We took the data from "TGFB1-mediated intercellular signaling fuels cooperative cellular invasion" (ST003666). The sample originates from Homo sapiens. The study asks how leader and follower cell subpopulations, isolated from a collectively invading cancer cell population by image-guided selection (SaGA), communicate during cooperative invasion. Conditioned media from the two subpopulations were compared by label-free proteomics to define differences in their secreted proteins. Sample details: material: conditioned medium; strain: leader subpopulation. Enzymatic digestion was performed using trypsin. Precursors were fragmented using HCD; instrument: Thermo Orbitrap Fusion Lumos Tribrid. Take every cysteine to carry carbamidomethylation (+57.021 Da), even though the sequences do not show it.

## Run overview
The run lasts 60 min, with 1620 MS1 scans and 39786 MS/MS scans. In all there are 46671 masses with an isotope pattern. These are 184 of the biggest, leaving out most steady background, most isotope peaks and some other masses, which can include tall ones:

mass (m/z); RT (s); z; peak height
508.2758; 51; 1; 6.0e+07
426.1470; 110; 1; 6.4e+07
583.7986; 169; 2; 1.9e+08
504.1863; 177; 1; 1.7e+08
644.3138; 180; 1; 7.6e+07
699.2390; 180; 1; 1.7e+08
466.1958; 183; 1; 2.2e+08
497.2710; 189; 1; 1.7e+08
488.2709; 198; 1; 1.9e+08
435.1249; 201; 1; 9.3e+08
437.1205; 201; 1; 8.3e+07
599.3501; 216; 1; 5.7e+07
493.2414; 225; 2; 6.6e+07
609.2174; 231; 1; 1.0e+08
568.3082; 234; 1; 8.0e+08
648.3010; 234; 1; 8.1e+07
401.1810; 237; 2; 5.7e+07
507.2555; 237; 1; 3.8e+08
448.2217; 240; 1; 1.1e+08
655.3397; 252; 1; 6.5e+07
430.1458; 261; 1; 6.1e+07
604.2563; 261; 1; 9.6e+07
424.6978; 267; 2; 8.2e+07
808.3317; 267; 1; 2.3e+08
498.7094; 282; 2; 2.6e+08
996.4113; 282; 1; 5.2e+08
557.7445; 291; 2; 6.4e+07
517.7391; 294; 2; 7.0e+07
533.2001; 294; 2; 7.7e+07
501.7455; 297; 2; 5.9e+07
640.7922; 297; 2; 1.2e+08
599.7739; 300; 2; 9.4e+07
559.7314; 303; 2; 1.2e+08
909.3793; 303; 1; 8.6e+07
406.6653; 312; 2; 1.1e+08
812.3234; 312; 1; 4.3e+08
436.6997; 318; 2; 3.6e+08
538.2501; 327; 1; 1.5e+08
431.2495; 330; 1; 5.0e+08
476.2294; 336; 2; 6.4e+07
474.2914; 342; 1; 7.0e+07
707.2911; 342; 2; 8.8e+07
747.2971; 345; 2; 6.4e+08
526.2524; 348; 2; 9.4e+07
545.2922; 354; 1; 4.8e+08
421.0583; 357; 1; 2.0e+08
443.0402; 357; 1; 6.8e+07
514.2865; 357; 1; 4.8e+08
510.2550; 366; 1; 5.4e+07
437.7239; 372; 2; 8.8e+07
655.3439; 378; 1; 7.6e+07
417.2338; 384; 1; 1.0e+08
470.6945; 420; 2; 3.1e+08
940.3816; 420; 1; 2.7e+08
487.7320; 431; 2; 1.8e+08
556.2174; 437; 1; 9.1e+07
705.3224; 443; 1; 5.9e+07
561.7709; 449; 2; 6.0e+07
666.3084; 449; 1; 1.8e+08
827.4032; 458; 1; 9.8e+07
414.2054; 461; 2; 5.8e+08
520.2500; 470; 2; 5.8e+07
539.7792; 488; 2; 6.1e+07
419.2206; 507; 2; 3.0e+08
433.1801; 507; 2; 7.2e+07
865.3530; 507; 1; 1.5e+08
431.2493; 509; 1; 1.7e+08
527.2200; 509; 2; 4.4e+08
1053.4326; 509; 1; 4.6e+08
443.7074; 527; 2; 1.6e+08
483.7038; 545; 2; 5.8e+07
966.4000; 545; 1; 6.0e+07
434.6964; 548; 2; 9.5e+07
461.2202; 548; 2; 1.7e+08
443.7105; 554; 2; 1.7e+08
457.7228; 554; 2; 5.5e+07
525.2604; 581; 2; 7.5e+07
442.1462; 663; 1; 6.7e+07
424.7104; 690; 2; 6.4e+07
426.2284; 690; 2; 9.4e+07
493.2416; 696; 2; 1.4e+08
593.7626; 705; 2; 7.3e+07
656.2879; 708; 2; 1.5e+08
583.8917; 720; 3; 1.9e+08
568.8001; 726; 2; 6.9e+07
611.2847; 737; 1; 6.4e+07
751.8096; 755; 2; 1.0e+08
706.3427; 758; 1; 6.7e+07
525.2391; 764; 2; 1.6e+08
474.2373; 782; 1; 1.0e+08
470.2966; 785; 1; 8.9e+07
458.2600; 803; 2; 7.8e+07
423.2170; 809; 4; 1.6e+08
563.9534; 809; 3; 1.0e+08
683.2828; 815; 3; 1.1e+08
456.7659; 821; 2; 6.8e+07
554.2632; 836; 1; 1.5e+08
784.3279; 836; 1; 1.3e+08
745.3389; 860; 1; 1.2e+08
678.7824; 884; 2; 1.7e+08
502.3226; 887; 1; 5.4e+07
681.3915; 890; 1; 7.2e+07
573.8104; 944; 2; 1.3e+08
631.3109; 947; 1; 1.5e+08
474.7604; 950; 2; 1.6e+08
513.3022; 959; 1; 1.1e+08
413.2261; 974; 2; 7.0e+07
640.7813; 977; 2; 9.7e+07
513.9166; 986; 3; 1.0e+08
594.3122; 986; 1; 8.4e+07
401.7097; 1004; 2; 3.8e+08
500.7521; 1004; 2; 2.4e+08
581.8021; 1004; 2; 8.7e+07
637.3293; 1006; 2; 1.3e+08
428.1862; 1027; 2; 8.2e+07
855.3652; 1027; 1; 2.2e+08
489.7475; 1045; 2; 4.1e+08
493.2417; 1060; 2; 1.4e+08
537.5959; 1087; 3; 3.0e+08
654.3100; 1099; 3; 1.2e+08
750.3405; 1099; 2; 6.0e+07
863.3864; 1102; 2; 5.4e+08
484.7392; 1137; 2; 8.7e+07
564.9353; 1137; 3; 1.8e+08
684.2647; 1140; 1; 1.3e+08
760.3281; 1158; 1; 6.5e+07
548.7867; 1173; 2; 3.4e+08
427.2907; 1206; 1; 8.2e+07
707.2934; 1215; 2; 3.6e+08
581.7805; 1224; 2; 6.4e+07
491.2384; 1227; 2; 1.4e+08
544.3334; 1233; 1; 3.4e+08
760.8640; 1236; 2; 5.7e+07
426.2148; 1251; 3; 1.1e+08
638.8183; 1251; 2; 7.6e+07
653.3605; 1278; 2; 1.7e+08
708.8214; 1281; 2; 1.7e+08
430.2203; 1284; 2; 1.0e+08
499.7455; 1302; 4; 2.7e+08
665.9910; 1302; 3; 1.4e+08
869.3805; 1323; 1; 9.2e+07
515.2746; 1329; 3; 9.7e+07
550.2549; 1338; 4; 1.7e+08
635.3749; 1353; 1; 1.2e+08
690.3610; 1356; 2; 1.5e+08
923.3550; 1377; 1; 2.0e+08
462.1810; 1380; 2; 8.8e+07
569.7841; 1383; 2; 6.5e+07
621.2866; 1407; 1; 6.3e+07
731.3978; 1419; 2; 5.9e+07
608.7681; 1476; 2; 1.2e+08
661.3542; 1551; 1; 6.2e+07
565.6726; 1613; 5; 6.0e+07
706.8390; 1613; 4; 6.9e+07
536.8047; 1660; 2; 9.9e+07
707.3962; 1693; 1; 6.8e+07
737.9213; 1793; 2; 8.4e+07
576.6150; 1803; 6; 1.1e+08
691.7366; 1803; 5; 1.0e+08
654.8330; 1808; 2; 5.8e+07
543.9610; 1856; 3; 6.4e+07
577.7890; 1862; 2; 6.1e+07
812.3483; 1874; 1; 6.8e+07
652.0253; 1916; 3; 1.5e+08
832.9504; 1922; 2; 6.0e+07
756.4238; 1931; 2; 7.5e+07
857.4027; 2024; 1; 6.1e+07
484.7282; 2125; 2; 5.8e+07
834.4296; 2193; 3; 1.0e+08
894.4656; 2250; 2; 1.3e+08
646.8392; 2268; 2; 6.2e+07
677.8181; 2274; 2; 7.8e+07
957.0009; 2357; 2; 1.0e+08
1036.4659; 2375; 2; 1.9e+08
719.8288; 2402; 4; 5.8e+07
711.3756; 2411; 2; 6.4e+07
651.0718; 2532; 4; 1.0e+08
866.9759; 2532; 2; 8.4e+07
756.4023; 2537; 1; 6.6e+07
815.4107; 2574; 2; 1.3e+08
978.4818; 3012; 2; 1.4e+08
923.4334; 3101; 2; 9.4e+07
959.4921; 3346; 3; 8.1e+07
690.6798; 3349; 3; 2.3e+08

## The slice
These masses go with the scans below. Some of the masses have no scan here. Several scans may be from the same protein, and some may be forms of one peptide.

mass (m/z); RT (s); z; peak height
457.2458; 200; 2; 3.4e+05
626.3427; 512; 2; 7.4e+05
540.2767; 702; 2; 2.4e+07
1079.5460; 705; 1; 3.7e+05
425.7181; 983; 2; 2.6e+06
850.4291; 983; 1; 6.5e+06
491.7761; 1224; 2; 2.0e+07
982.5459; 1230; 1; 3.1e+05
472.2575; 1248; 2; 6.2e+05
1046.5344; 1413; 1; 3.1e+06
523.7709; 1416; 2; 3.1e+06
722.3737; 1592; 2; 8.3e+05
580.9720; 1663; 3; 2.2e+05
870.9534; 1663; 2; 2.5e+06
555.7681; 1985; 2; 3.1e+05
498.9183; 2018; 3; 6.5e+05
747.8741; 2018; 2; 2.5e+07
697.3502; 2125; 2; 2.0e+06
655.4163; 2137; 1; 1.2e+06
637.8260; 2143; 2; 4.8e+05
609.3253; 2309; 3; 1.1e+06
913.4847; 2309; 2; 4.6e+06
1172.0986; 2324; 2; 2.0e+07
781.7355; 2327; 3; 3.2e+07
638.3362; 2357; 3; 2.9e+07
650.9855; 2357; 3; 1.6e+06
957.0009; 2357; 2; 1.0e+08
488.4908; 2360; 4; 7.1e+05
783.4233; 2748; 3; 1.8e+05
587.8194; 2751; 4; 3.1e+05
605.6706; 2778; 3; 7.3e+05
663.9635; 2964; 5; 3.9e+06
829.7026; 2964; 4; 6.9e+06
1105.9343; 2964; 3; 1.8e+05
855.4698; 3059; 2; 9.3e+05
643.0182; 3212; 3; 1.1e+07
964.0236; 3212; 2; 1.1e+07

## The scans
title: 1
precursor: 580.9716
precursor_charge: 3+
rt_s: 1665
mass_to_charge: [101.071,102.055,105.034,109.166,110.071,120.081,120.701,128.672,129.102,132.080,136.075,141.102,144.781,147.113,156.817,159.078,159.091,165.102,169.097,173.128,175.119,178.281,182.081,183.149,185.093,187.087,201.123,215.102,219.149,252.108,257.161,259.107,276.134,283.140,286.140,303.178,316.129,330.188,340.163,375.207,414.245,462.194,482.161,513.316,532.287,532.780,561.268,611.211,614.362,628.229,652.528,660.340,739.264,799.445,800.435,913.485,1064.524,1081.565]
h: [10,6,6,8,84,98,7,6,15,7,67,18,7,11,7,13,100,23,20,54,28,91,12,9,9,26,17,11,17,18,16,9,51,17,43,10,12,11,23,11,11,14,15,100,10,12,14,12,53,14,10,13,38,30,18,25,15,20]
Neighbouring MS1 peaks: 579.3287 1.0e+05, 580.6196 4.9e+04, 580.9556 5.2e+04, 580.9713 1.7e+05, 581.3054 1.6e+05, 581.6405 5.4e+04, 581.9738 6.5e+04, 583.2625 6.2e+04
Assigned peaks: y1 +R at 175.12 | y2 +Q at 303.18 | y4 +PI at 513.32 | y4(2+) at 257.16 | y5 +T at 614.36 | y7 +GQ at 799.45 | y8 +N at 913.49 | y10 +PA at 1081.57 | b2 +FQ at 276.13 | b3 +V at 375.21 | b5 +DA at 561.27 | b6 +V at 660.34 | y10-H2O(2+) at 532.29 | y10-NH3(2+) at 532.78 | b2-NH3 at 259.11 | int(PAN) at 283.14 | int(VDA) at 286.14 | int(PANG) at 340.16 | imm Q at 101.07 | imm F at 120.08
Interpretation: FQVDAVPANGQTPIQR
Estimated probability: 99%

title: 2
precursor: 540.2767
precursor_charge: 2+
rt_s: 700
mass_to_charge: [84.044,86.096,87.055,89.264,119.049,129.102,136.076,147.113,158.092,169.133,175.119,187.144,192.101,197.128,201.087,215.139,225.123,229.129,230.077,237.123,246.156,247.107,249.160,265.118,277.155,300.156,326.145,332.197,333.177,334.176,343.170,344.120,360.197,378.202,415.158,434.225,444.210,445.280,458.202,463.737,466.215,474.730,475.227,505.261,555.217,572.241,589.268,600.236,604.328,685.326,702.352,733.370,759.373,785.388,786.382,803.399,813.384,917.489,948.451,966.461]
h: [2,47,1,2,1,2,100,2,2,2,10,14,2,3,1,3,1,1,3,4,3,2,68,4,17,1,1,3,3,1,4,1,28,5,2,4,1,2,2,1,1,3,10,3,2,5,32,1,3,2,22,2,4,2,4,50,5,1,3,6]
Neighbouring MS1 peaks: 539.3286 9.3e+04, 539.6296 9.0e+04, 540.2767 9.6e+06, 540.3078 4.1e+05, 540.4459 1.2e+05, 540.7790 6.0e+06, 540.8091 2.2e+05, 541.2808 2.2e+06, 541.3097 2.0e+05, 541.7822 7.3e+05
Assigned peaks: y1 +R at 175.12 | y2 +A at 246.16 | y3 +N at 360.20 | y4 +D at 475.23 | y5 +N at 589.27 | y6 +L at 702.35 | y7 +T at 803.40 | y8 +Y at 966.46 | b2 +LY at 277.16 | b3 +T at 378.20 | y1-NH3 at 158.09 | y2-NH3 at 229.13 | y3-NH3 at 343.17 | y4-NH3 at 458.20 | y5-NH3 at 572.24 | y6-NH3 at 685.33 | y7-H2O at 785.39 | y8-H2O at 948.45 | y8-H2O(2+) at 474.73 | a2 at 249.16 | int(TL-CO) at 187.14 | int(TL-H2O) at 197.13 | int(TL) at 215.14 | int(ND) at 230.08 | int(YT-CO) at 237.12 | int(YT-H2O) at 247.11 | int(YT) at 265.12 | int(NDN) at 344.12 | int(NDNA) at 415.16 | int(TLND) at 444.21 | imm L/I at 86.10 | imm N at 87.06 | imm Y at 136.08
Interpretation: LYTLNDNAR
Estimated probability: 99%

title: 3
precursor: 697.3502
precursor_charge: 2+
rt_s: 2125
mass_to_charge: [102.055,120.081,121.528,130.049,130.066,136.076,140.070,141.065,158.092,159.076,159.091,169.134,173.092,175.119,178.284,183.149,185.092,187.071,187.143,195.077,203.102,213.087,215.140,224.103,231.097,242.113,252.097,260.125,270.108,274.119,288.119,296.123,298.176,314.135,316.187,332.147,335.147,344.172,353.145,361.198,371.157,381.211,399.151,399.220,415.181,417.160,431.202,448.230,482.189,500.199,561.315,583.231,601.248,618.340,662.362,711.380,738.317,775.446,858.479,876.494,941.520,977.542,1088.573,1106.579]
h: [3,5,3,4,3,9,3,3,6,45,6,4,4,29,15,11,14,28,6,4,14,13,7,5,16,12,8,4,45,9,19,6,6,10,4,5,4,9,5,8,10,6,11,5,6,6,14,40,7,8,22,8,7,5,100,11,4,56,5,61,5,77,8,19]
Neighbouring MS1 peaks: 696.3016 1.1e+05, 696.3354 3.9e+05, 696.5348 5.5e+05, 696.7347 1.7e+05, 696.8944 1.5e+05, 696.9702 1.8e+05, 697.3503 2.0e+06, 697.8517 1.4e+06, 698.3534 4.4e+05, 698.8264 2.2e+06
Assigned peaks: y1 +R at 175.12 | y2 +W at 361.20 | y3 +S at 448.23 | y4 +I at 561.32 | y5 +T at 662.36 | y6 +I at 775.45 | y7 +T at 876.49 | y8 +T at 977.54 | y9 +E at 1106.58 | b2 +DA at 187.07 | b3 +T at 288.12 | b4 +E at 417.16 | y1-NH3 at 158.09 | y2-NH3 at 344.17 | y3-NH3 at 431.20 | y7-H2O at 858.48 | y9-H2O at 1088.57 | b3-H2O at 270.11 | b4-H2O at 399.15 | b5-H2O at 500.20 | b6-H2O at 601.25 | a2 at 159.08 | a3 at 260.13 | int(AT) at 173.09 | int(TT-H2O) at 185.09 | int(TI-CO) at 187.14 | int(TT) at 203.10 | int(TE-H2O) at 213.09 | int(TI) at 215.14 | int(TE) at 231.10 | int(SW) at 274.12 | int(TTI-H2O) at 298.18 | int(TET-H2O) at 314.14 | int(TTI) at 316.19 | int(TET) at 332.15 | imm E at 102.06 | imm W at 159.09
Interpretation: DATETTITISWR
Estimated probability: 99%

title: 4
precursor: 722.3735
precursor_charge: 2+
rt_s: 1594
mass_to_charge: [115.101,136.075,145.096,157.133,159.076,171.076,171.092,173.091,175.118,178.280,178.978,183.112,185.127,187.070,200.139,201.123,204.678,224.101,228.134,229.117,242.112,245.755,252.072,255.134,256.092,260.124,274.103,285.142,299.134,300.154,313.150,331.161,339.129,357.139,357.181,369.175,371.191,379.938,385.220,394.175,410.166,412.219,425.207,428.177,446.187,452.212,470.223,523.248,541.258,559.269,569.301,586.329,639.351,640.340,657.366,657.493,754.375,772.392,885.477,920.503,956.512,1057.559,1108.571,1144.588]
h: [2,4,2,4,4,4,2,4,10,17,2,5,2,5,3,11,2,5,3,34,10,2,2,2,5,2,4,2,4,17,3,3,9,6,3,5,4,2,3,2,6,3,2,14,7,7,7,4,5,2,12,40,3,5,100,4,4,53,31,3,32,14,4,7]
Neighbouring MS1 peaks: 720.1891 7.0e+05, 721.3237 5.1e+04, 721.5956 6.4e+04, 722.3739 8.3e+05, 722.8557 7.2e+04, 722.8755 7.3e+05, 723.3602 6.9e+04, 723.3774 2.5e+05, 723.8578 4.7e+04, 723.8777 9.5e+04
Assigned peaks: y1 +R at 175.12 | y5 at 586.33 | y6 +A at 657.37 | y7 +D at 772.39 | y8 +I at 885.48 | y9 +A at 956.51 | y10 +T at 1057.56 | y11 +S at 1144.59 | b2 +ID at 229.12 | b3 +A at 300.15 | b6 +STA at 559.27 | y3-NH3 at 385.22 | y5-NH3 at 569.30 | y6-H2O at 639.35 | y6-NH3 at 640.34 | y7-H2O at 754.38 | b4-H2O at 369.18 | b5-H2O at 470.22 | b6-H2O at 541.26 | a2 at 201.12 | int(TA-CO) at 145.10 | int(AI-CO) at 157.13 | int(AS) at 159.08 | int(TA) at 173.09 | int(AI) at 185.13 | int(DA) at 187.07 | int(NL-CO) at 200.14 | int(NL) at 228.13 | int(AST-H2O) at 242.11 | int(DAS-H2O) at 256.09 | int(AST) at 260.12 | int(DAS) at 274.10 | int(PSN) at 299.13 | int(ASTA) at 331.16 | int(AIDA) at 371.19 | int(PSNL) at 412.22
Interpretation: IDASTAIDAPSNLR
Estimated probability: 99%

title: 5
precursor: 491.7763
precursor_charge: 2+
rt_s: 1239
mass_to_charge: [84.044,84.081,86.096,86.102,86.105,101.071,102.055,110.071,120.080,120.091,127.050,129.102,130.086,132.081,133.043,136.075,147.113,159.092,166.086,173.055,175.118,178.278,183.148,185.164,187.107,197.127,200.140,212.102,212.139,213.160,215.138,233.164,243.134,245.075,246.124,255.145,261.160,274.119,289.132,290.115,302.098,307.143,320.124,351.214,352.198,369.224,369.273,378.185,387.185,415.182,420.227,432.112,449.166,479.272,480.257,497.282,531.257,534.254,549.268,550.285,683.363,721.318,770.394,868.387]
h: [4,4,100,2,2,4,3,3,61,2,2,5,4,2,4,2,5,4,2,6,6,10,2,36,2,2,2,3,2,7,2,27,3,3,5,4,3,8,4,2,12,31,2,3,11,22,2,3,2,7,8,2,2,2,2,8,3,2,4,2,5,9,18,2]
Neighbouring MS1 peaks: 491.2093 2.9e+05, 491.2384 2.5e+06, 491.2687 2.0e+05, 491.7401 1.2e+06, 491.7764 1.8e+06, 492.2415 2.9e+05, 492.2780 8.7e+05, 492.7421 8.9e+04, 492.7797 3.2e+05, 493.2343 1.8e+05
Assigned peaks: y1 +R at 175.12 | y3 +PP at 369.22 | y4 +Q at 497.28 | y5 +W at 683.36 | y6 +S at 770.39 | b2 +LV at 213.16 | y2-NH3 at 255.15 | y3-H2O at 351.21 | y3-NH3 at 352.20 | y4-H2O at 479.27 | y4-NH3 at 480.26 | a2 at 185.16 | int(VS) at 187.11 | int(SW-CO) at 246.12 | int(SW) at 274.12 | imm Q-NH3 at 84.04 | imm L/I at 86.10 | imm Q at 101.07 | imm W at 159.09
Interpretation: LVSWQPPR
Estimated probability: 99%

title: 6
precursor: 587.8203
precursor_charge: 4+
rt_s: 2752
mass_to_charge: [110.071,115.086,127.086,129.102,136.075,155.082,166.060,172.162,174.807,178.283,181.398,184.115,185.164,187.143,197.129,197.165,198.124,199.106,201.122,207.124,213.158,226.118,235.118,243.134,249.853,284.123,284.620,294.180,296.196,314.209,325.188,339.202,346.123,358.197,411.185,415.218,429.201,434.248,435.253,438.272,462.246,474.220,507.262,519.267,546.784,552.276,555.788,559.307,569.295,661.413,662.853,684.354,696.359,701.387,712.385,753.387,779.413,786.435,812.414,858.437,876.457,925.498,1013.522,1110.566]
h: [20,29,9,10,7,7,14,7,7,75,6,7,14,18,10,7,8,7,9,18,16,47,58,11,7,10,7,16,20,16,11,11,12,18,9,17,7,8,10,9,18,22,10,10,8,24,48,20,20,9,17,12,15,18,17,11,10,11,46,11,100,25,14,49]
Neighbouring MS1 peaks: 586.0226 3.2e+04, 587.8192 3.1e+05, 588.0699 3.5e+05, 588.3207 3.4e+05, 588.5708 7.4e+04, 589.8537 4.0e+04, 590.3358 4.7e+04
Assigned peaks: y3 +PEI at 358.20 | y4 +G at 415.22 | y5 +H at 552.28 | y8 +PNL at 876.46 | y9 +H at 1013.52 | y9(2+) at 507.26 | y10 +P at 1110.57 | y10(2+) at 555.79 | y12(2+) +TL at 662.85 | y13(2+) +V at 712.39 | b4 at 474.22 | b6 +LP at 684.35 | b7 +Q at 812.41 | b8 +L at 925.50 | y2-H2O at 243.13 | y8-H2O at 858.44 | y10-H2O(2+) at 546.78 | b5-H2O at 569.30 | int(GP-CO) at 127.09 | int(GP) at 155.08 | int(LV-CO) at 185.16 | int(PQ-CO) at 198.12 | int(VT) at 201.12 | int(PH-CO) at 207.12 | int(LV) at 213.16 | int(PQ) at 226.12 | int(PH) at 235.12 | int(GPE) at 284.12 | int(LVT-H2O) at 296.20 | int(LVT) at 314.21 | int(PNL) at 325.19 | int(LPQ) at 339.20 | int(TDE) at 346.12 | int(PQLV) at 438.27 | int(HPNL) at 462.25 | int(PNLHG) at 519.27 | int(PHPNLH) at 696.36 | imm H at 110.07
Interpretation: KTDELPQLVTLPHPNLHGPEI
Estimated probability: 99%

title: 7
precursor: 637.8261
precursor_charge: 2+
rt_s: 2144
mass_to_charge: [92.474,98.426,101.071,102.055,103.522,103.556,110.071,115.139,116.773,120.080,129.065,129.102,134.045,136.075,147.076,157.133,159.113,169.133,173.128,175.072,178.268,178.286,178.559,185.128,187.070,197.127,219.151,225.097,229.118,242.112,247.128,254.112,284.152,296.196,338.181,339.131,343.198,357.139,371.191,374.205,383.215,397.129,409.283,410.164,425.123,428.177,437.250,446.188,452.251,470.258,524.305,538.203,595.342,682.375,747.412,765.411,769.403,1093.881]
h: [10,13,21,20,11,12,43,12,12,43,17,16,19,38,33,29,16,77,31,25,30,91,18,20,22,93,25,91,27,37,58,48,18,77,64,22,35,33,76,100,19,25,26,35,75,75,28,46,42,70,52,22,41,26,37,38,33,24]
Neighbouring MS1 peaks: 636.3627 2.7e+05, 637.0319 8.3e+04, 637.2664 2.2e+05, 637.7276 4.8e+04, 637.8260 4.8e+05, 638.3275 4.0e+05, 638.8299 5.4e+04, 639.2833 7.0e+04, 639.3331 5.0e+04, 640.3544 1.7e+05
Assigned peaks: y1 +D at 134.05 | y2 +I at 247.13 | b2 +SS at 175.07 | b4 +PV at 371.19 | b5 +V at 470.26 | b8 +IDA at 769.40 | y2-H2O at 229.12 | b3-H2O at 254.11 | b5-H2O at 452.25 | a2 at 147.08 | a4 at 343.20
Interpretation: SSPVVIDASTAID
Estimated probability: 99%

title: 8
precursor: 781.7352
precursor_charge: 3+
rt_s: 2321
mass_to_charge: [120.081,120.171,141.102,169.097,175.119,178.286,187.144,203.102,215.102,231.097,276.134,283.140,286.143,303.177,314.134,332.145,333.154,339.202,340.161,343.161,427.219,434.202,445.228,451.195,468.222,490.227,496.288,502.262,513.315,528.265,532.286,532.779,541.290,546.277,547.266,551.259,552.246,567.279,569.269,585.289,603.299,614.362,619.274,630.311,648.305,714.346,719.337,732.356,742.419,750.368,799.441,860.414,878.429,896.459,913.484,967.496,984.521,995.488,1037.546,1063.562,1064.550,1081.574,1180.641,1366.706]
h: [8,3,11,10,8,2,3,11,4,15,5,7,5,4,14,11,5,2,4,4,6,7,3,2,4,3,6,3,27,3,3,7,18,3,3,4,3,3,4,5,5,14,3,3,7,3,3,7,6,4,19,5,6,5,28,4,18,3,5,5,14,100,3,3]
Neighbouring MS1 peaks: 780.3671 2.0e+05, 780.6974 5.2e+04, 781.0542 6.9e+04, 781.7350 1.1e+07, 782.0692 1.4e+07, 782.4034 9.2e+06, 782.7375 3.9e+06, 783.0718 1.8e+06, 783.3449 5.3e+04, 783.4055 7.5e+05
Relative to scan 1, the neutral mass is about 602.29 Da heavier. Shared peaks include that scan's y1, y2, y4, y5, y7, y8 and y10. Moved by the same mass: scan 1's b2 to 878.43 (b8 here).
Assigned peaks: y1 +R at 175.12 | y2 +Q at 303.18 | y4 +PI at 513.32 | y5 +T at 614.36 | y6 +Q at 742.42 | y7 +G at 799.44 | y8 +N at 913.48 | y9 +A at 984.52 | y10 +P at 1081.57 | y10(2+) at 541.29 | y11 +V at 1180.64 | y13 +DA at 1366.71 | b2 +TE at 231.10 | b3 +T at 332.15 | b4 +I at 445.23 | b5 +T at 546.28 | b6 +G at 603.30 | b7 +F at 750.37 | b8 +Q at 878.43 | y4-NH3 at 496.29 | y8-NH3 at 896.46 | y9-NH3 at 967.50 | y10-H2O at 1063.56 | y10-NH3 at 1064.55 | y10-H2O(2+) at 532.29 | y10-NH3(2+) at 532.78 | b3-H2O at 314.13 | b4-H2O at 427.22 | b5-H2O at 528.27 | b6-H2O at 585.29 | b7-H2O at 732.36 | b8-H2O at 860.41 | a2 at 203.10 | int(PA-CO) at 141.10 | int(PA) at 169.10 | int(VD) at 215.10 | int(FQ) at 276.13 | int(PAN) at 283.14 | int(GFQ) at 333.15 | int(PIQ) at 339.20 | int(PANG) at 340.16 | int(QVD) at 343.16 | int(TGFQ) at 434.20 | int(PANGQ) at 468.22 | int(FQVD) at 490.23 | int(PANGQT) at 569.27 | imm F at 120.08
Interpretation: TETITGFQVDAVPANGQTPIQR
Estimated probability: 99%

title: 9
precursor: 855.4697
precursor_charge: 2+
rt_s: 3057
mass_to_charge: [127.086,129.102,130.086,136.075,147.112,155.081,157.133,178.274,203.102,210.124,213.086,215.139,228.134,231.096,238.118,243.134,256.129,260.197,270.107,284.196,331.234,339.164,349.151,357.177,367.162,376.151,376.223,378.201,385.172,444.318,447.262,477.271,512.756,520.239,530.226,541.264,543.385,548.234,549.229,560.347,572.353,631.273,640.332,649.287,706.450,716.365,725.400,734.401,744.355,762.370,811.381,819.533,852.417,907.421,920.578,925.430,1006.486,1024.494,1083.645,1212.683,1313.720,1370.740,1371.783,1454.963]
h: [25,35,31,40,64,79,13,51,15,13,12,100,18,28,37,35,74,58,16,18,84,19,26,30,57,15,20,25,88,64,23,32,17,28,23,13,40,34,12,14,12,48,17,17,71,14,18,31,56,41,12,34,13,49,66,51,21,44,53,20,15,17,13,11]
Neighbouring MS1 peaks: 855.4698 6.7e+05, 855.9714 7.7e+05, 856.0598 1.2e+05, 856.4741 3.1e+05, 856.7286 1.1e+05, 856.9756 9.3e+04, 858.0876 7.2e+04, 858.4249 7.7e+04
Assigned peaks: y1 +K at 147.11 | y2 +L at 260.20 | y3 +A at 331.23 | y4 +I at 444.32 | y5 +V at 543.39 | y6 +Y at 706.45 | y7 +I at 819.53 | y8 +T at 920.58 | y9 +Y at 1083.65 | y10 +E at 1212.68 | y13(2+) +PGT at 734.40 | b2 +LE at 243.13 | y1-H2O at 129.10 | y1-NH3 at 130.09 | y13-H2O(2+) at 725.40 | a2 at 215.14 | int(PGT-H2O) at 238.12 | int(PGT) at 256.13 | int(VIA) at 284.20 | int(IYV) at 376.22 | int(YTI) at 378.20 | int(EPGT) at 385.17 | int(YVIA) at 447.26 | int(TIYV) at 477.27 | int(YTIY) at 541.26 | int(PGTEY) at 548.23 | imm Y at 136.08
Interpretation: LEPGTEYTIYVIALK
Estimated probability: 99%

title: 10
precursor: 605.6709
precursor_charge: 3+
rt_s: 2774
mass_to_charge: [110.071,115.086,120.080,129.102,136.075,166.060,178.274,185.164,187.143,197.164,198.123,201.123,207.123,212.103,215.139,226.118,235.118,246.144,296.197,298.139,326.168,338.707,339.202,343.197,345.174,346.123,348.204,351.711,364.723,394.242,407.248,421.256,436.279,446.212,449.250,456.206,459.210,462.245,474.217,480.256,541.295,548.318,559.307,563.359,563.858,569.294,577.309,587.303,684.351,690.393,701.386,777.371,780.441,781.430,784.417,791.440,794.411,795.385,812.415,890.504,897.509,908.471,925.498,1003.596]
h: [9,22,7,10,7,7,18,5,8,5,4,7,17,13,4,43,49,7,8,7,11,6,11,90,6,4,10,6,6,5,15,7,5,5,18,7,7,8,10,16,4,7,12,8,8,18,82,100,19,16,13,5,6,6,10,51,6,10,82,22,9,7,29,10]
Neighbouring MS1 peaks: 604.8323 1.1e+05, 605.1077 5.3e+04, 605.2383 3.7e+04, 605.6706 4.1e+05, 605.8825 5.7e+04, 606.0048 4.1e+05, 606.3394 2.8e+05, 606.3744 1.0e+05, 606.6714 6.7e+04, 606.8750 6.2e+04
Compared with scan 6, this peptide measures about 533.26 Da lighter. The peaks in common include that scan's b4, b6, b7 and b8. Shifted by that mass: scan 6's y8 to 343.20 (y3 here), y9 to 480.26 (y4 here), y10 to 577.31 (y5 here).
Assigned peaks: y2 +NL at 246.14 | y3 +P at 343.20 | y4 +H at 480.26 | y5 +P at 577.31 | y6 +L at 690.39 | y7 +T at 791.44 | y8 +V at 890.50 | y9 +L at 1003.60 | b3 +KTD at 345.17 | b4 +E at 474.22 | b5 +L at 587.30 | b6 +P at 684.35 | b7 +Q at 812.42 | b8 +L at 925.50 | y3-NH3 at 326.17 | y4-H2O at 462.25 | b4-H2O at 456.21 | b5-H2O at 569.29 | b7-H2O at 794.41 | b7-NH3 at 795.39 | b8-NH3 at 908.47 | a5 at 559.31 | a7 at 784.42 | a8 at 897.51 | int(TL-CO) at 187.14 | int(PQ-CO) at 198.12 | int(VT) at 201.12 | int(PH-CO) at 207.12 | int(PN) at 212.10 | int(TL) at 215.14 | int(PQ) at 226.12 | int(PH) at 235.12 | int(LPQ) at 339.20 | int(TDE) at 346.12 | int(LPH) at 348.20 | int(PHPN) at 446.21 | int(TLPH) at 449.25 | int(TDEL) at 459.21 | imm H at 110.07
Interpretation: KTDELPQLVTLPHPNL
Estimated probability: 99%

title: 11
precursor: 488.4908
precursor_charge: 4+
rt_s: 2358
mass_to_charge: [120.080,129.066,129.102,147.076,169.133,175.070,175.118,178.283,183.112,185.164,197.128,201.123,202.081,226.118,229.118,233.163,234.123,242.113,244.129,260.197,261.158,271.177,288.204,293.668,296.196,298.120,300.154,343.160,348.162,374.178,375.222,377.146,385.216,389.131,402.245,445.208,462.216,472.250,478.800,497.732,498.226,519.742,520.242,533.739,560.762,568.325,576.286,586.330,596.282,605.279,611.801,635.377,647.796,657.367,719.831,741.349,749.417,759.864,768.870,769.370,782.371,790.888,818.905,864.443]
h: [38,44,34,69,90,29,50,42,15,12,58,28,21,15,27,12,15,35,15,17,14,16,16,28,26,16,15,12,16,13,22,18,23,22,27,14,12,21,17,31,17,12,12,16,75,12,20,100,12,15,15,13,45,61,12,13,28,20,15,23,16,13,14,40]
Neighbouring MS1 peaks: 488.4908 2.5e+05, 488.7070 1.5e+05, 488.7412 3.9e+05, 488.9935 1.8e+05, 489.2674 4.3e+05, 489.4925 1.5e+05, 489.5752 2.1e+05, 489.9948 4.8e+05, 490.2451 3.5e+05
Relative to scan 4, this peptide measures about 507.20 Da heavier. The peaks in common include that scan's y1, y5 and y6.
Assigned peaks: y1 +R at 175.12 | y2 +L at 288.20 | y3 +N at 402.25 | y5 +PS at 586.33 | y5(2+) at 293.67 | y6 +A at 657.37 | y8(2+) +ID(+37.95) at 462.22 | y9(2+) +A at 497.73 | y14(2+) at 741.35 | y15(2+) +V at 790.89 | b2 +SS at 175.07 | y2-NH3 at 271.18 | y3-NH3 at 385.22 | y4-NH3 at 472.25 | y5-H2O at 568.33 | y15-NH3(2+) at 782.37 | a2 at 147.08 | a3 at 244.13 | int(PVV) at 296.20 | int(IDA) at 300.15
Interpretation: SSPVVIDASTAIDAPSNLR plus a calcium ion in place of two protons (+37.947 Da), site not determined
Estimated probability: 90%

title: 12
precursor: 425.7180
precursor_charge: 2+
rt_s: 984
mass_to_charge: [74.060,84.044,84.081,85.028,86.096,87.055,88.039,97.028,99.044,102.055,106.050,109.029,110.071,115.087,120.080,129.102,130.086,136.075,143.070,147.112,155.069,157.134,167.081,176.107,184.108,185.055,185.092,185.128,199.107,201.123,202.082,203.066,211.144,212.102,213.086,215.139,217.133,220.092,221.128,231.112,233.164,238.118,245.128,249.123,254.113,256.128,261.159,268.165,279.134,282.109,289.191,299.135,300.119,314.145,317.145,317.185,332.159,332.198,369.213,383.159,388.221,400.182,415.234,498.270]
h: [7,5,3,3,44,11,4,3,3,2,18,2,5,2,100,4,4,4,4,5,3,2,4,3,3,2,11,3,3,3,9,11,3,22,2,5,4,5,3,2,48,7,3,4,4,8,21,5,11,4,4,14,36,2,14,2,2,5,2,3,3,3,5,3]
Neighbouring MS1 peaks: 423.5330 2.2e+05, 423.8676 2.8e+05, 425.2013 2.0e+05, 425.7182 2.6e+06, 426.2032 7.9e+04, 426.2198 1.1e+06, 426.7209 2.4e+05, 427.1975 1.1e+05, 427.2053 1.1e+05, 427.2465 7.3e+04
Assigned peaks: y1 +S at 106.05 | y2 +N at 220.09 | y3 +P at 317.15 | b2 +FL at 261.16 | b3 +A at 332.20 | y1-H2O at 88.04 | y2-H2O at 202.08 | y2-NH3 at 203.07 | y3-H2O at 299.14 | y3-NH3 at 300.12 | y4-H2O at 400.18 | b4-H2O at 415.23 | a2 at 233.16 | int(LA-CO) at 157.13 | int(PN-CO) at 184.11 | int(LA) at 185.13 | int(TP) at 199.11 | int(PN) at 212.10 | imm T at 74.06 | imm L/I at 86.10 | imm N at 87.06 | imm F at 120.08
Interpretation: FLATTPNS
Estimated probability: 95%

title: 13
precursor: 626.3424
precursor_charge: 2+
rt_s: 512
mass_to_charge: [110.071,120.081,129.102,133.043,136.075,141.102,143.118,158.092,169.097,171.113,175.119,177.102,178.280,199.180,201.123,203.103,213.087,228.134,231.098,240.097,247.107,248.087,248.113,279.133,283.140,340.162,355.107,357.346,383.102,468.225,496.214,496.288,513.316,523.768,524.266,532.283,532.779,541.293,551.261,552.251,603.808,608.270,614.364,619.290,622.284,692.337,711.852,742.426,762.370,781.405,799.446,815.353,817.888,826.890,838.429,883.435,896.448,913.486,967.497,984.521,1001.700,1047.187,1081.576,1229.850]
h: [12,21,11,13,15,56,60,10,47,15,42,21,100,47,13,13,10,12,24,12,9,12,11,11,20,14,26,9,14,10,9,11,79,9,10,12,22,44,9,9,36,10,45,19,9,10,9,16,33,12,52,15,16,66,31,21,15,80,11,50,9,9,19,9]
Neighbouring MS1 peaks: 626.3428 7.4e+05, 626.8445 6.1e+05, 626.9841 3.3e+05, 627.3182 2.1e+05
Relative to scan 1, the neutral mass is about 489.22 Da lighter. Shared peaks include that scan's y1, y4, y5, y7, y8 and y10. Moved by the same mass: that scan's b6 to 171.11 (b2 here).
Assigned peaks: y1 +R at 175.12 | y4 +PIQ at 513.32 | y5 +T at 614.36 | y6 +Q at 742.43 | y7 +G at 799.45 | y8 +N at 913.49 | y9 +A at 984.52 | y10 +P at 1081.58 | y10(2+) at 541.29 | b2 +AV at 171.11 | y1-NH3 at 158.09 | y4-NH3 at 496.29 | y9-NH3 at 967.50 | y10-H2O(2+) at 532.28 | y10-NH3(2+) at 532.78 | a2 at 143.12 | int(PAN) at 283.14 | int(PANG) at 340.16
Interpretation: AVPANGQTPIQR
Estimated probability: 99%

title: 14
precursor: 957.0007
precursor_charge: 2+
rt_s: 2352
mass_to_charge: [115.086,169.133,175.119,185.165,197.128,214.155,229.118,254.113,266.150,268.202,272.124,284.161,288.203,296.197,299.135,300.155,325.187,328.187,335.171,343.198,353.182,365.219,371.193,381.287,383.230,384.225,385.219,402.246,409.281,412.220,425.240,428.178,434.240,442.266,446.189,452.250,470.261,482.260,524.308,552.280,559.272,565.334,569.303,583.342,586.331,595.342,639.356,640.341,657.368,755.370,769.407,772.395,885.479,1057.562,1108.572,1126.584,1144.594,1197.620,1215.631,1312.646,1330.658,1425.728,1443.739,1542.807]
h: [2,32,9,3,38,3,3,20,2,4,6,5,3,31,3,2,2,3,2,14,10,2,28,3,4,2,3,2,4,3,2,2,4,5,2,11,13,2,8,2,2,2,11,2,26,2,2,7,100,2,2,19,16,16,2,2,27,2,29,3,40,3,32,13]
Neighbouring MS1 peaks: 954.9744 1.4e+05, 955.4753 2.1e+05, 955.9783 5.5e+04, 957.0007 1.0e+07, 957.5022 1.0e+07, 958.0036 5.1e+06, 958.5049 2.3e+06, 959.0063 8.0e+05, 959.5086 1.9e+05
Compared with scan 11, this peptide measures about 37.95 Da lighter. Recurring here: scan 11's y1, y2, y3, y5 and y6.
Assigned peaks: y1 +R at 175.12 | y2 +L at 288.20 | y3 +N at 402.25 | y5 +PS at 586.33 | y6 +A at 657.37 | y7 +D at 772.40 | y8 +I at 885.48 | y10 +TA at 1057.56 | y11 +S at 1144.59 | y12 +A at 1215.63 | y13 +D at 1330.66 | y14 +I at 1443.74 | y15 +V at 1542.81 | b3 +SSP at 272.12 | b4 +V at 371.19 | b5 +V at 470.26 | b6 +I at 583.34 | b8 +DA at 769.41 | y3-NH3 at 385.22 | y5-NH3 at 569.30 | y6-H2O at 639.36 | y6-NH3 at 640.34 | y7-NH3 at 755.37 | y11-H2O at 1126.58 | y12-H2O at 1197.62 | y13-H2O at 1312.65 | y14-H2O at 1425.73 | b3-H2O at 254.11 | b4-H2O at 353.18 | b5-H2O at 452.25 | b6-H2O at 565.33 | a4 at 343.20 | a5 at 442.27 | int(PV-CO) at 169.13 | int(PV) at 197.13 | int(ID) at 229.12 | int(SPV-H2O) at 266.15 | int(SPV) at 284.16 | int(PVV) at 296.20 | int(PSN) at 299.14 | int(IDA) at 300.16 | int(VID) at 328.19 | int(SPVV) at 383.23 | int(PVVI) at 409.28 | int(PSNL) at 412.22 | int(PVVID) at 524.31 | int(PVVIDA) at 595.34
Interpretation: SSPVVIDASTAIDAPSNLR
Estimated probability: 99%

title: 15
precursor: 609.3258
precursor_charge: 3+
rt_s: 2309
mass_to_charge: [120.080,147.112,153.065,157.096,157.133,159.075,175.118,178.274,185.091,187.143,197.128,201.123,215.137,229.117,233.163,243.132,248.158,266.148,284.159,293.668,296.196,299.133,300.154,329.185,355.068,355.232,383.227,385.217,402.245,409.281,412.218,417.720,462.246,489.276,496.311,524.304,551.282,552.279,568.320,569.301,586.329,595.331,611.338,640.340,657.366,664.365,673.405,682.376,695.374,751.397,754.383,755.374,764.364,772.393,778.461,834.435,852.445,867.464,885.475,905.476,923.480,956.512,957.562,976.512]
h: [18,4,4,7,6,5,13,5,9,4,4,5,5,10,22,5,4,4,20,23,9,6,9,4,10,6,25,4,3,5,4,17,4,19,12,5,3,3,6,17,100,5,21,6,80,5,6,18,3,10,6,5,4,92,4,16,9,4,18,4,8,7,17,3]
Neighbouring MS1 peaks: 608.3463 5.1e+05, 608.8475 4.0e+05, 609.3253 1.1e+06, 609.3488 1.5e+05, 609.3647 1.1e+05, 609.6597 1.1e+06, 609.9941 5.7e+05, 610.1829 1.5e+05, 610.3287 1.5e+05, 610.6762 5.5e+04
Compared with scan 14, this peptide measures about 87.03 Da lighter. The peaks in common include that scan's y1, y3, y5, y6, y7 and y8. Shifted by that mass: scan 14's b3 to 185.09 (b2 here), b4 to 284.16 (b3 here), b5 to 383.23 (b4 here), b6 to 496.31 (b5 here), b8 to 682.38 (b7 here).
Assigned peaks: y1 +R at 175.12 | y3 +NL at 402.25 | y4 +S at 489.28 | y5 +P at 586.33 | y5(2+) at 293.67 | y6 +A at 657.37 | y6(2+) at 329.19 | y7 +D at 772.39 | y8 +I at 885.48 | y9 +A at 956.51 | b2 +SP at 185.09 | b3 +V at 284.16 | b4 +V at 383.23 | b5 +I at 496.31 | b6 +D at 611.34 | b7 +A at 682.38 | y3-NH3 at 385.22 | y5-H2O at 568.32 | y5-NH3 at 569.30 | y6-NH3 at 640.34 | y7-H2O at 754.38 | y8-H2O at 867.46 | b3-H2O at 266.15 | b7-H2O at 664.37 | b8-H2O at 751.40 | b9-H2O at 852.45 | b10-H2O at 923.48 | a2 at 157.10 | a4 at 355.23 | int(AS) at 159.08 | int(PV) at 197.13 | int(ID-CO) at 201.12 | int(ID) at 229.12 | int(PVV) at 296.20 | int(PSN) at 299.13 | int(IDA) at 300.15 | int(PVVI) at 409.28 | int(PSNL) at 412.22 | int(PVVID) at 524.30
Interpretation: SPVVIDASTAIDAPSNLR
Estimated probability: 99%

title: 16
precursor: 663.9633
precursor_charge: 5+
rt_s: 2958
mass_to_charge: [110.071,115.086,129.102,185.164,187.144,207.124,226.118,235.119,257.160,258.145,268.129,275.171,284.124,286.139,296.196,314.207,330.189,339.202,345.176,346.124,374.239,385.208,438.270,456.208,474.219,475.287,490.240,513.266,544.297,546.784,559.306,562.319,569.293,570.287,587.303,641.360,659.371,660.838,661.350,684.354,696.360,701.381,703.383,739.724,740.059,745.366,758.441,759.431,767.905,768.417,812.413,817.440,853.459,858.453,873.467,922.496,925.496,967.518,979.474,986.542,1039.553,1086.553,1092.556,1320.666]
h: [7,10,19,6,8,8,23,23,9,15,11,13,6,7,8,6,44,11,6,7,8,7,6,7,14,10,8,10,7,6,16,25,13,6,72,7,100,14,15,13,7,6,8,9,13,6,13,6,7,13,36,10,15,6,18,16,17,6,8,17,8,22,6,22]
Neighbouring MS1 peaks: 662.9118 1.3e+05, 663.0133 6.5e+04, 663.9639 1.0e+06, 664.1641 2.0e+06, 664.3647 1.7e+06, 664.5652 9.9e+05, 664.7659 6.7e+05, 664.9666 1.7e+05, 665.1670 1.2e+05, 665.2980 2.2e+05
Relative to scan 6, this peptide measures about 967.53 Da heavier. Shared peaks include that scan's b4, b6, b7 and b8. Moved by the same mass, divided by the ion's charge: that scan's y10(2+) to 1039.55 (y19(2+) here).
Assigned peaks: y2 +QK at 275.17 | y3 +V at 374.24 | y4 +T at 475.29 | y5 +S at 562.32 | y6 +P at 659.37 | y6(2+) at 330.19 | y7 +V at 758.44 | y8 +D at 873.47 | y9 +L at 986.54 | y17(2+) at 922.50 | y19(2+) +PH at 1039.55 | b3 +KTD at 345.18 | b4 +E at 474.22 | b5 +L at 587.30 | b6 +P at 684.35 | b7 +Q at 812.41 | b8 +L at 925.50 | b17(2+) at 967.52 | b20(3+) +GPE at 739.72 | b23(3+) +ILD at 853.46 | y1-H2O at 129.10 | y2-H2O at 257.16 | y2-NH3 at 258.15 | y6-H2O at 641.36 | b4-H2O at 456.21 | b5-H2O at 569.29 | a5 at 559.31 | int(PH-CO) at 207.12 | int(PQ) at 226.12 | int(PH) at 235.12 | int(PST-H2O) at 268.13 | int(GPE) at 284.12 | int(PST) at 286.14 | int(LVT-H2O) at 296.20 | int(LVT) at 314.21 | int(LPQ) at 339.20 | int(TDE) at 346.12 | int(VPST) at 385.21 | int(PQLV) at 438.27 | int(PSTVQ) at 513.27 | int(PHPNLH) at 696.36 | imm H at 110.07 | b20(3+)+i at 740.06
Interpretation: KTDELPQLVTLPHPNLHGPEILDVPSTVQK
Estimated probability: 99%

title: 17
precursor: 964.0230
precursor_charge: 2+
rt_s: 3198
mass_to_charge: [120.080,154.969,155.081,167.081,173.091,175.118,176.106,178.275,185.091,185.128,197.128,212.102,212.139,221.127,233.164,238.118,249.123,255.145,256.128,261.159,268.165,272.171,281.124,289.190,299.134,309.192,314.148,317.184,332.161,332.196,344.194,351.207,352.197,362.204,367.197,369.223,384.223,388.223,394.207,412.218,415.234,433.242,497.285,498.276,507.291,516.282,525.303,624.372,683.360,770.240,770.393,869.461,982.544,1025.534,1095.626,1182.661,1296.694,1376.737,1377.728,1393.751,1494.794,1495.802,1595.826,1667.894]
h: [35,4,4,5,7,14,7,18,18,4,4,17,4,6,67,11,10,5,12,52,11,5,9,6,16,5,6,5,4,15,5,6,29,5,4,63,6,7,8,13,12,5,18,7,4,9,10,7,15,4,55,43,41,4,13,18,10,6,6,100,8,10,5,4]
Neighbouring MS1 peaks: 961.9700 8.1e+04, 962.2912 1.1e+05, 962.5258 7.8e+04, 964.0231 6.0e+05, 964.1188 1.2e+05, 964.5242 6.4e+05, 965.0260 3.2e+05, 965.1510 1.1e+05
Against scan 5, the neutral mass is about 944.49 Da heavier. The peaks in common include that scan's y1, y3, y4, y5 and y6.
Assigned peaks: y1 +R at 175.12 | y2 +P at 272.17 | y3 +P at 369.22 | y4 +Q at 497.29 | y5 +W at 683.36 | y6 +S at 770.39 | y7 +V at 869.46 | y8 +L at 982.54 | y9 +L at 1095.63 | y10 +S at 1182.66 | y11 +N at 1296.69 | y12 +P at 1393.75 | y13 +T at 1494.79 | b2 +FL at 261.16 | b3 +A at 332.20 | b4 +T at 433.24 | y2-NH3 at 255.15 | y3-NH3 at 352.20 | y12-NH3 at 1376.74 | b4-H2O at 415.23 | b5-H2O at 516.28 | a2 at 233.16 | int(AT-H2O) at 155.08 | int(AT) at 173.09 | int(LA) at 185.13 | int(PN) at 212.10 | int(PNS-H2O) at 281.12 | int(PNS) at 299.13 | int(PNSL) at 412.22 | int(PNSLL) at 525.30 | int(PNSLLV) at 624.37 | imm F at 120.08 | y13+i at 1495.80
Interpretation: FLATTPNSLLVSWQPPR
Estimated probability: 99%

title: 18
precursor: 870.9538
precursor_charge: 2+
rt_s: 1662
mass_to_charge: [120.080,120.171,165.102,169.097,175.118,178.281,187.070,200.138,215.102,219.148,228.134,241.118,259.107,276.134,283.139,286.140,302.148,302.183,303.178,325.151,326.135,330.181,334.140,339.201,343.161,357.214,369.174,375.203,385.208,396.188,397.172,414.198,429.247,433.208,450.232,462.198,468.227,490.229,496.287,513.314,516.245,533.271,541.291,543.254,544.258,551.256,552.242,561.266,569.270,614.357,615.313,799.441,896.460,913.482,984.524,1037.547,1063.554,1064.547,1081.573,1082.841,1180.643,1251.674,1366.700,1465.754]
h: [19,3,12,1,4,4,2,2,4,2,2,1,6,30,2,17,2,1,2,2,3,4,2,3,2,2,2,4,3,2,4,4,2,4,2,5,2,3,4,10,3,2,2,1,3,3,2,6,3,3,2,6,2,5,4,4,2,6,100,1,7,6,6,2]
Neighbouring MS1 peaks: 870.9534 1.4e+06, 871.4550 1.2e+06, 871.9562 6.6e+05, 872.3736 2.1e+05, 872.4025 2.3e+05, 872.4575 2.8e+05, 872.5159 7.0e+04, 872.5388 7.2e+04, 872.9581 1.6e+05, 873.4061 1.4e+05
The same neutral mass as scan 1, at another charge and at about the same time. Shared peaks include that scan's b5, y1, y2, y4, y5, y7, y8 and y10.
Assigned peaks: y1 +R at 175.12 | y2 +Q at 303.18 | y4 +PI at 513.31 | y5 +T at 614.36 | y7 +GQ at 799.44 | y8 +N at 913.48 | y9 +A at 984.52 | y10 +P at 1081.57 | y10(2+) at 541.29 | y11 +V at 1180.64 | y12 +A at 1251.67 | y13 +D at 1366.70 | b2 +FQ at 276.13 | b3 +V at 375.20 | b4 +D at 490.23 | b5 +A at 561.27 | y4-NH3 at 496.29 | y8-NH3 at 896.46 | y10-H2O at 1063.55 | y10-NH3 at 1064.55 | b2-NH3 at 259.11 | b5-H2O at 543.25 | a5 at 533.27 | int(PA) at 169.10 | int(DA) at 187.07 | int(QV-CO) at 200.14 | int(VD) at 215.10 | int(QV) at 228.13 | int(PAN) at 283.14 | int(VDA) at 286.14 | int(PIQ) at 339.20 | int(QVD) at 343.16 | int(VDAV) at 385.21 | int(QVDA) at 414.20 | int(PANGQT) at 569.27 | imm F at 120.08
Interpretation: FQVDAVPANGQTPIQR
Estimated probability: 99%

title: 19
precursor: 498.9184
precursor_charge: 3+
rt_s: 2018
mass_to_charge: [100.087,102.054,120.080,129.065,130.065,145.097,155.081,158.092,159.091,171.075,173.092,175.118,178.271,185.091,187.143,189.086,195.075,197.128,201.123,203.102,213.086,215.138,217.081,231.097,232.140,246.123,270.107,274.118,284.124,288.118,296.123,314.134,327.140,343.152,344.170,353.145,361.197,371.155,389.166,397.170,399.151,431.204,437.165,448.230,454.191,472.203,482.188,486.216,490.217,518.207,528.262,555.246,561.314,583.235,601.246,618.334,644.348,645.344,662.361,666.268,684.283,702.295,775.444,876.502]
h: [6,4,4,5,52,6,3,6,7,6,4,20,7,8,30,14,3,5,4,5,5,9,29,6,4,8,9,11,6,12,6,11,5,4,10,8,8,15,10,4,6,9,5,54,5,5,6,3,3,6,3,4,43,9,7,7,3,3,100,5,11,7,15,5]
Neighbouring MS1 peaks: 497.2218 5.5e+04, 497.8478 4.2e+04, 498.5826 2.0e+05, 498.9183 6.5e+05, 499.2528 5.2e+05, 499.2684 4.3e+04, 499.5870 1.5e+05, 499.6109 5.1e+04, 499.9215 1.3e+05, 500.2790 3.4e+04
Compared with scan 3, the neutral mass is about 101.05 Da heavier. The peaks in common include scan 3's y1, y2, y3, y4, y5 and y6. Moved by the same mass: scan 3's b2 to 288.12 (b3 here), b3 to 389.17 (b4 here), b4 to 518.21 (b5 here).
Assigned peaks: y1 +R at 175.12 | y2 +W at 361.20 | y3 +S at 448.23 | y4 +I at 561.31 | y5 +T at 662.36 | y6 +I at 775.44 | b2 +TD at 217.08 | b3 +A at 288.12 | b4 +T at 389.17 | b5 +E at 518.21 | y1-NH3 at 158.09 | y2-NH3 at 344.17 | y3-NH3 at 431.20 | y5-H2O at 644.35 | b3-H2O at 270.11 | b4-H2O at 371.16 | b6-H2O at 601.25 | b7-H2O at 702.30 | a2 at 189.09 | a5 at 490.22 | int(AT-CO) at 145.10 | int(AT-H2O) at 155.08 | int(AT) at 173.09 | int(TT-H2O) at 185.09 | int(TI-CO) at 187.14 | int(TI-H2O) at 197.13 | int(IS) at 201.12 | int(TT) at 203.10 | int(TE-H2O) at 213.09 | int(TI) at 215.14 | int(TE) at 231.10 | int(SW-CO) at 246.12 | int(SW) at 274.12 | imm E at 102.05 | imm W at 159.09
Interpretation: TDATETTITISWR
Estimated probability: 99%

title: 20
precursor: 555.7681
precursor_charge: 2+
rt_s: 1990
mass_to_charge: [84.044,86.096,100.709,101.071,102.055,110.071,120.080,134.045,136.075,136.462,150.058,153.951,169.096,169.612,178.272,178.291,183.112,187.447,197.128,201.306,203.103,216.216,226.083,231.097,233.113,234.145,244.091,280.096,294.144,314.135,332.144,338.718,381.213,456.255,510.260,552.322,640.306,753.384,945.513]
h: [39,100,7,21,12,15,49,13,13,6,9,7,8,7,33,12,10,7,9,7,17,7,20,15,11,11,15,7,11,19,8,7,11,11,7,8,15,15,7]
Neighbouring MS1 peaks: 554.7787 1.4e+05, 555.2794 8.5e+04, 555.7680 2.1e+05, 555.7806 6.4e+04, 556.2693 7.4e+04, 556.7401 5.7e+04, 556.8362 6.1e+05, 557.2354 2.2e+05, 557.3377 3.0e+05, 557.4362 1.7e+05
Relative to scan 8, this peptide measures about 1232.66 Da lighter. The peaks in common include scan 8's b2 and b3. Moved by the same mass: scan 8's y13 to 134.05 (y1 here).
Assigned peaks: y1 +D at 134.05 | y2 +V at 233.11 | b2 +TE at 231.10 | b3 +T at 332.14 | b3-H2O at 314.14 | a2 at 203.10 | imm E-H2O at 84.04 | imm L/I at 86.10 | imm Q at 101.07 | imm E at 102.06 | imm F at 120.08
Interpretation: TETITGFQVD
Estimated probability: 60%

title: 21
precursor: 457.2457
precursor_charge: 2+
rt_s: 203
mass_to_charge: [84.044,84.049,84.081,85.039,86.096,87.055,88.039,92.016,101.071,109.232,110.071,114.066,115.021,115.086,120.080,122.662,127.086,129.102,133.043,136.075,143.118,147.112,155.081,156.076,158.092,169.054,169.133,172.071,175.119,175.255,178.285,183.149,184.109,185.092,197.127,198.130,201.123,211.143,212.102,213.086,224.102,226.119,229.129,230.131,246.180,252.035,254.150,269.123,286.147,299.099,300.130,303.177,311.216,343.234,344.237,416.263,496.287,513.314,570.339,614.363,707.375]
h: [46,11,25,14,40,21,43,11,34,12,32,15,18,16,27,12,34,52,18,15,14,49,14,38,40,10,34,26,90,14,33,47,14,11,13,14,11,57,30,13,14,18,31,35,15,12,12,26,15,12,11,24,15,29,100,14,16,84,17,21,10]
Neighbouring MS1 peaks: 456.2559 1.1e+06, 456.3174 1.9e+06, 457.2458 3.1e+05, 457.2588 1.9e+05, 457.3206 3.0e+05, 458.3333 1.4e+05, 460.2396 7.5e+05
Against scan 13, the neutral mass is about 338.19 Da lighter. The peaks in common include scan 13's y1, y4 and y5.
Assigned peaks: y1 +R at 175.12 | y2 +Q at 303.18 | y3 +I at 416.26 | y4 +P at 513.31 | y5 +T at 614.36 | b2 +NG at 172.07 | b3 +Q at 300.13 | y1-NH3 at 158.09 | y2-NH3 at 286.15 | y4-NH3 at 496.29 | a1 at 87.06 | imm Q-NH3 at 84.04 | imm L/I at 86.10 | imm Q at 101.07
Interpretation: NGQTPIQR
Estimated probability: 99%

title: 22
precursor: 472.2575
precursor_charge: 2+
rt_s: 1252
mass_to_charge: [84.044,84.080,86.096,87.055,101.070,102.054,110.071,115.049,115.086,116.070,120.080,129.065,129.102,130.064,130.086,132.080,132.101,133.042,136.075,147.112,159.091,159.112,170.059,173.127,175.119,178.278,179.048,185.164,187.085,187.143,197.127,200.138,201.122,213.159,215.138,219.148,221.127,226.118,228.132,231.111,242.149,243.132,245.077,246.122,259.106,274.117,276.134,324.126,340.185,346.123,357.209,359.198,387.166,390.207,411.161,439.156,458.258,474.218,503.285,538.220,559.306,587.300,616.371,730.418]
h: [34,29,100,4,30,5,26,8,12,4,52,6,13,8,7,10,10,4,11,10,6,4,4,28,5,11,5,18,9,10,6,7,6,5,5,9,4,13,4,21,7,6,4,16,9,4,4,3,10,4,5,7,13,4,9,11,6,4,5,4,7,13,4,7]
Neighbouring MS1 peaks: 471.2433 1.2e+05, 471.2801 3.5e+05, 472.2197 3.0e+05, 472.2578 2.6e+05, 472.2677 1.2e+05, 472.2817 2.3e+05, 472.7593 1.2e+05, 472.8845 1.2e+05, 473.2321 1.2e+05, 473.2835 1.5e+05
Assigned peaks: -
Interpretation: no reliable match

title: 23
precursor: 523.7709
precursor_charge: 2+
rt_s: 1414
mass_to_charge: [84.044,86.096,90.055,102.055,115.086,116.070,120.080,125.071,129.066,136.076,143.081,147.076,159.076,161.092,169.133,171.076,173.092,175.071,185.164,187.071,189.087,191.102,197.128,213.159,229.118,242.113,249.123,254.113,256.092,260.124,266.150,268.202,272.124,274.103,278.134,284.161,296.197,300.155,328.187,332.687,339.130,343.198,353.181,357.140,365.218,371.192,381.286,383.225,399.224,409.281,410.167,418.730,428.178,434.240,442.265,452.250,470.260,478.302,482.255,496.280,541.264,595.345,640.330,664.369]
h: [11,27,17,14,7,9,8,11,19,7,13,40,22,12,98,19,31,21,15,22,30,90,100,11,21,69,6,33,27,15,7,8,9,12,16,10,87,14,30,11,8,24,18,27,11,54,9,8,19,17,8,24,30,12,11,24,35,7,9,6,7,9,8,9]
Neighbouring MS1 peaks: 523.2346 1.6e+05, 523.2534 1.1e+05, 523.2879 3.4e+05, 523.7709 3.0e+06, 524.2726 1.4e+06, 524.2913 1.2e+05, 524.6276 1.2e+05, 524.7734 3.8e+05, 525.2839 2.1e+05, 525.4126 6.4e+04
Against scan 7, this peptide measures about 228.11 Da lighter. Shared peaks include scan 7's b2, b4 and b5.
Assigned peaks: y1 +A at 90.06 | y2 +T at 191.10 | y3 +S at 278.13 | b2 +SS at 175.07 | b3 +P at 272.12 | b4 +V at 371.19 | b5 +V at 470.26 | y2-H2O at 173.09 | y3-H2O at 260.12 | b3-H2O at 254.11 | b4-H2O at 353.18 | b5-H2O at 452.25 | a2 at 147.08 | a4 at 343.20 | a5 at 442.27 | int(DAS-H2O) at 256.09 | int(SPV-H2O) at 266.15 | int(DAS) at 274.10 | int(SPV) at 284.16 | int(PVV) at 296.20 | int(IDA) at 300.16 | int(VID) at 328.19 | int(SPVV) at 383.23 | int(VIDA) at 399.22 | int(PVVI) at 409.28 | int(PVVIDA) at 595.35 | imm L/I at 86.10
Interpretation: SSPVVIDASTA
Estimated probability: 99%

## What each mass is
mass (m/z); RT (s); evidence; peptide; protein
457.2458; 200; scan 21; NGQTPIQR; FN1
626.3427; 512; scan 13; AVPANGQTPIQR; FN1
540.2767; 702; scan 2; LYTLNDNAR; FN1
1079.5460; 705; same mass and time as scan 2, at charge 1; LYTLNDNAR; FN1
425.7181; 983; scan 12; FLATTPNS; FN1
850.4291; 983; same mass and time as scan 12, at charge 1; FLATTPNS; FN1
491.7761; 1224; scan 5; LVSWQPPR; FN1
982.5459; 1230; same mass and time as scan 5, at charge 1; LVSWQPPR; FN1
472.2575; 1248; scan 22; unknown; -
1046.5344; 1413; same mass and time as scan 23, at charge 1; SSPVVIDASTA; FN1
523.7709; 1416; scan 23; SSPVVIDASTA; FN1
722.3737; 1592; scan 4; IDASTAIDAPSNLR; FN1
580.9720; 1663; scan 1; FQVDAVPANGQTPIQR; FN1
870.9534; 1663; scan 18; FQVDAVPANGQTPIQR; FN1
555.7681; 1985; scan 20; TETITGFQVD (uncertain); FN1, if the peptide is right
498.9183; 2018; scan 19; TDATETTITISWR; FN1
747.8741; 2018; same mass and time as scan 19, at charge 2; TDATETTITISWR; FN1
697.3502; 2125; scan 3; DATETTITISWR; FN1
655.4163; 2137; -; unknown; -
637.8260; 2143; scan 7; SSPVVIDASTAID; FN1
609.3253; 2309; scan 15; SPVVIDASTAIDAPSNLR; FN1
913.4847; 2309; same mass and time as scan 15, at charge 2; SPVVIDASTAIDAPSNLR; FN1
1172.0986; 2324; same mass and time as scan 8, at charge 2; TETITGFQVDAVPANGQTPIQR; FN1
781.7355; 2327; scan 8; TETITGFQVDAVPANGQTPIQR; FN1
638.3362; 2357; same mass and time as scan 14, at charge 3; SSPVVIDASTAIDAPSNLR; FN1
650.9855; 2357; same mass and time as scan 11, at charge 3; SSPVVIDASTAIDAPSNLR plus a calcium ion in place of two protons (+37.947 Da), site not determined; FN1
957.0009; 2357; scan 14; SSPVVIDASTAIDAPSNLR; FN1
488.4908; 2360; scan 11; SSPVVIDASTAIDAPSNLR, carrying a calcium ion in place of two protons (+37.947 Da) at an undetermined site; FN1
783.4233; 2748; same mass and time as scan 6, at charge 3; KTDELPQLVTLPHPNLHGPEI; FN1
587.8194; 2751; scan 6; KTDELPQLVTLPHPNLHGPEI; FN1
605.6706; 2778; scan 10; KTDELPQLVTLPHPNL; FN1
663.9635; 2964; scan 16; KTDELPQLVTLPHPNLHGPEILDVPSTVQK; FN1
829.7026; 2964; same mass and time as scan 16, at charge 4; KTDELPQLVTLPHPNLHGPEILDVPSTVQK; FN1
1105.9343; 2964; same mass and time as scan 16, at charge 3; KTDELPQLVTLPHPNLHGPEILDVPSTVQK; FN1
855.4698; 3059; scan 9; LEPGTEYTIYVIALK; FN1
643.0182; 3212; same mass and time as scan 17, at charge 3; FLATTPNSLLVSWQPPR; FN1
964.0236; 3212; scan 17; FLATTPNSLLVSWQPPR; FN1

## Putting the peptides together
- Scans 1, 2, 3, 4, 5, 6, 7, 8, 9, 10, 11, 12, 13, 14, 15, 16, 17, 18, 19, 21 and 23: 19 peptides of Fibronectin (FN1, P02751). These scans cover residues 1914-1926, 1929-1950, 1974-2018, 2054-2068 and 2081-2110 of its 2477 residues. Scan 20 may belong here too.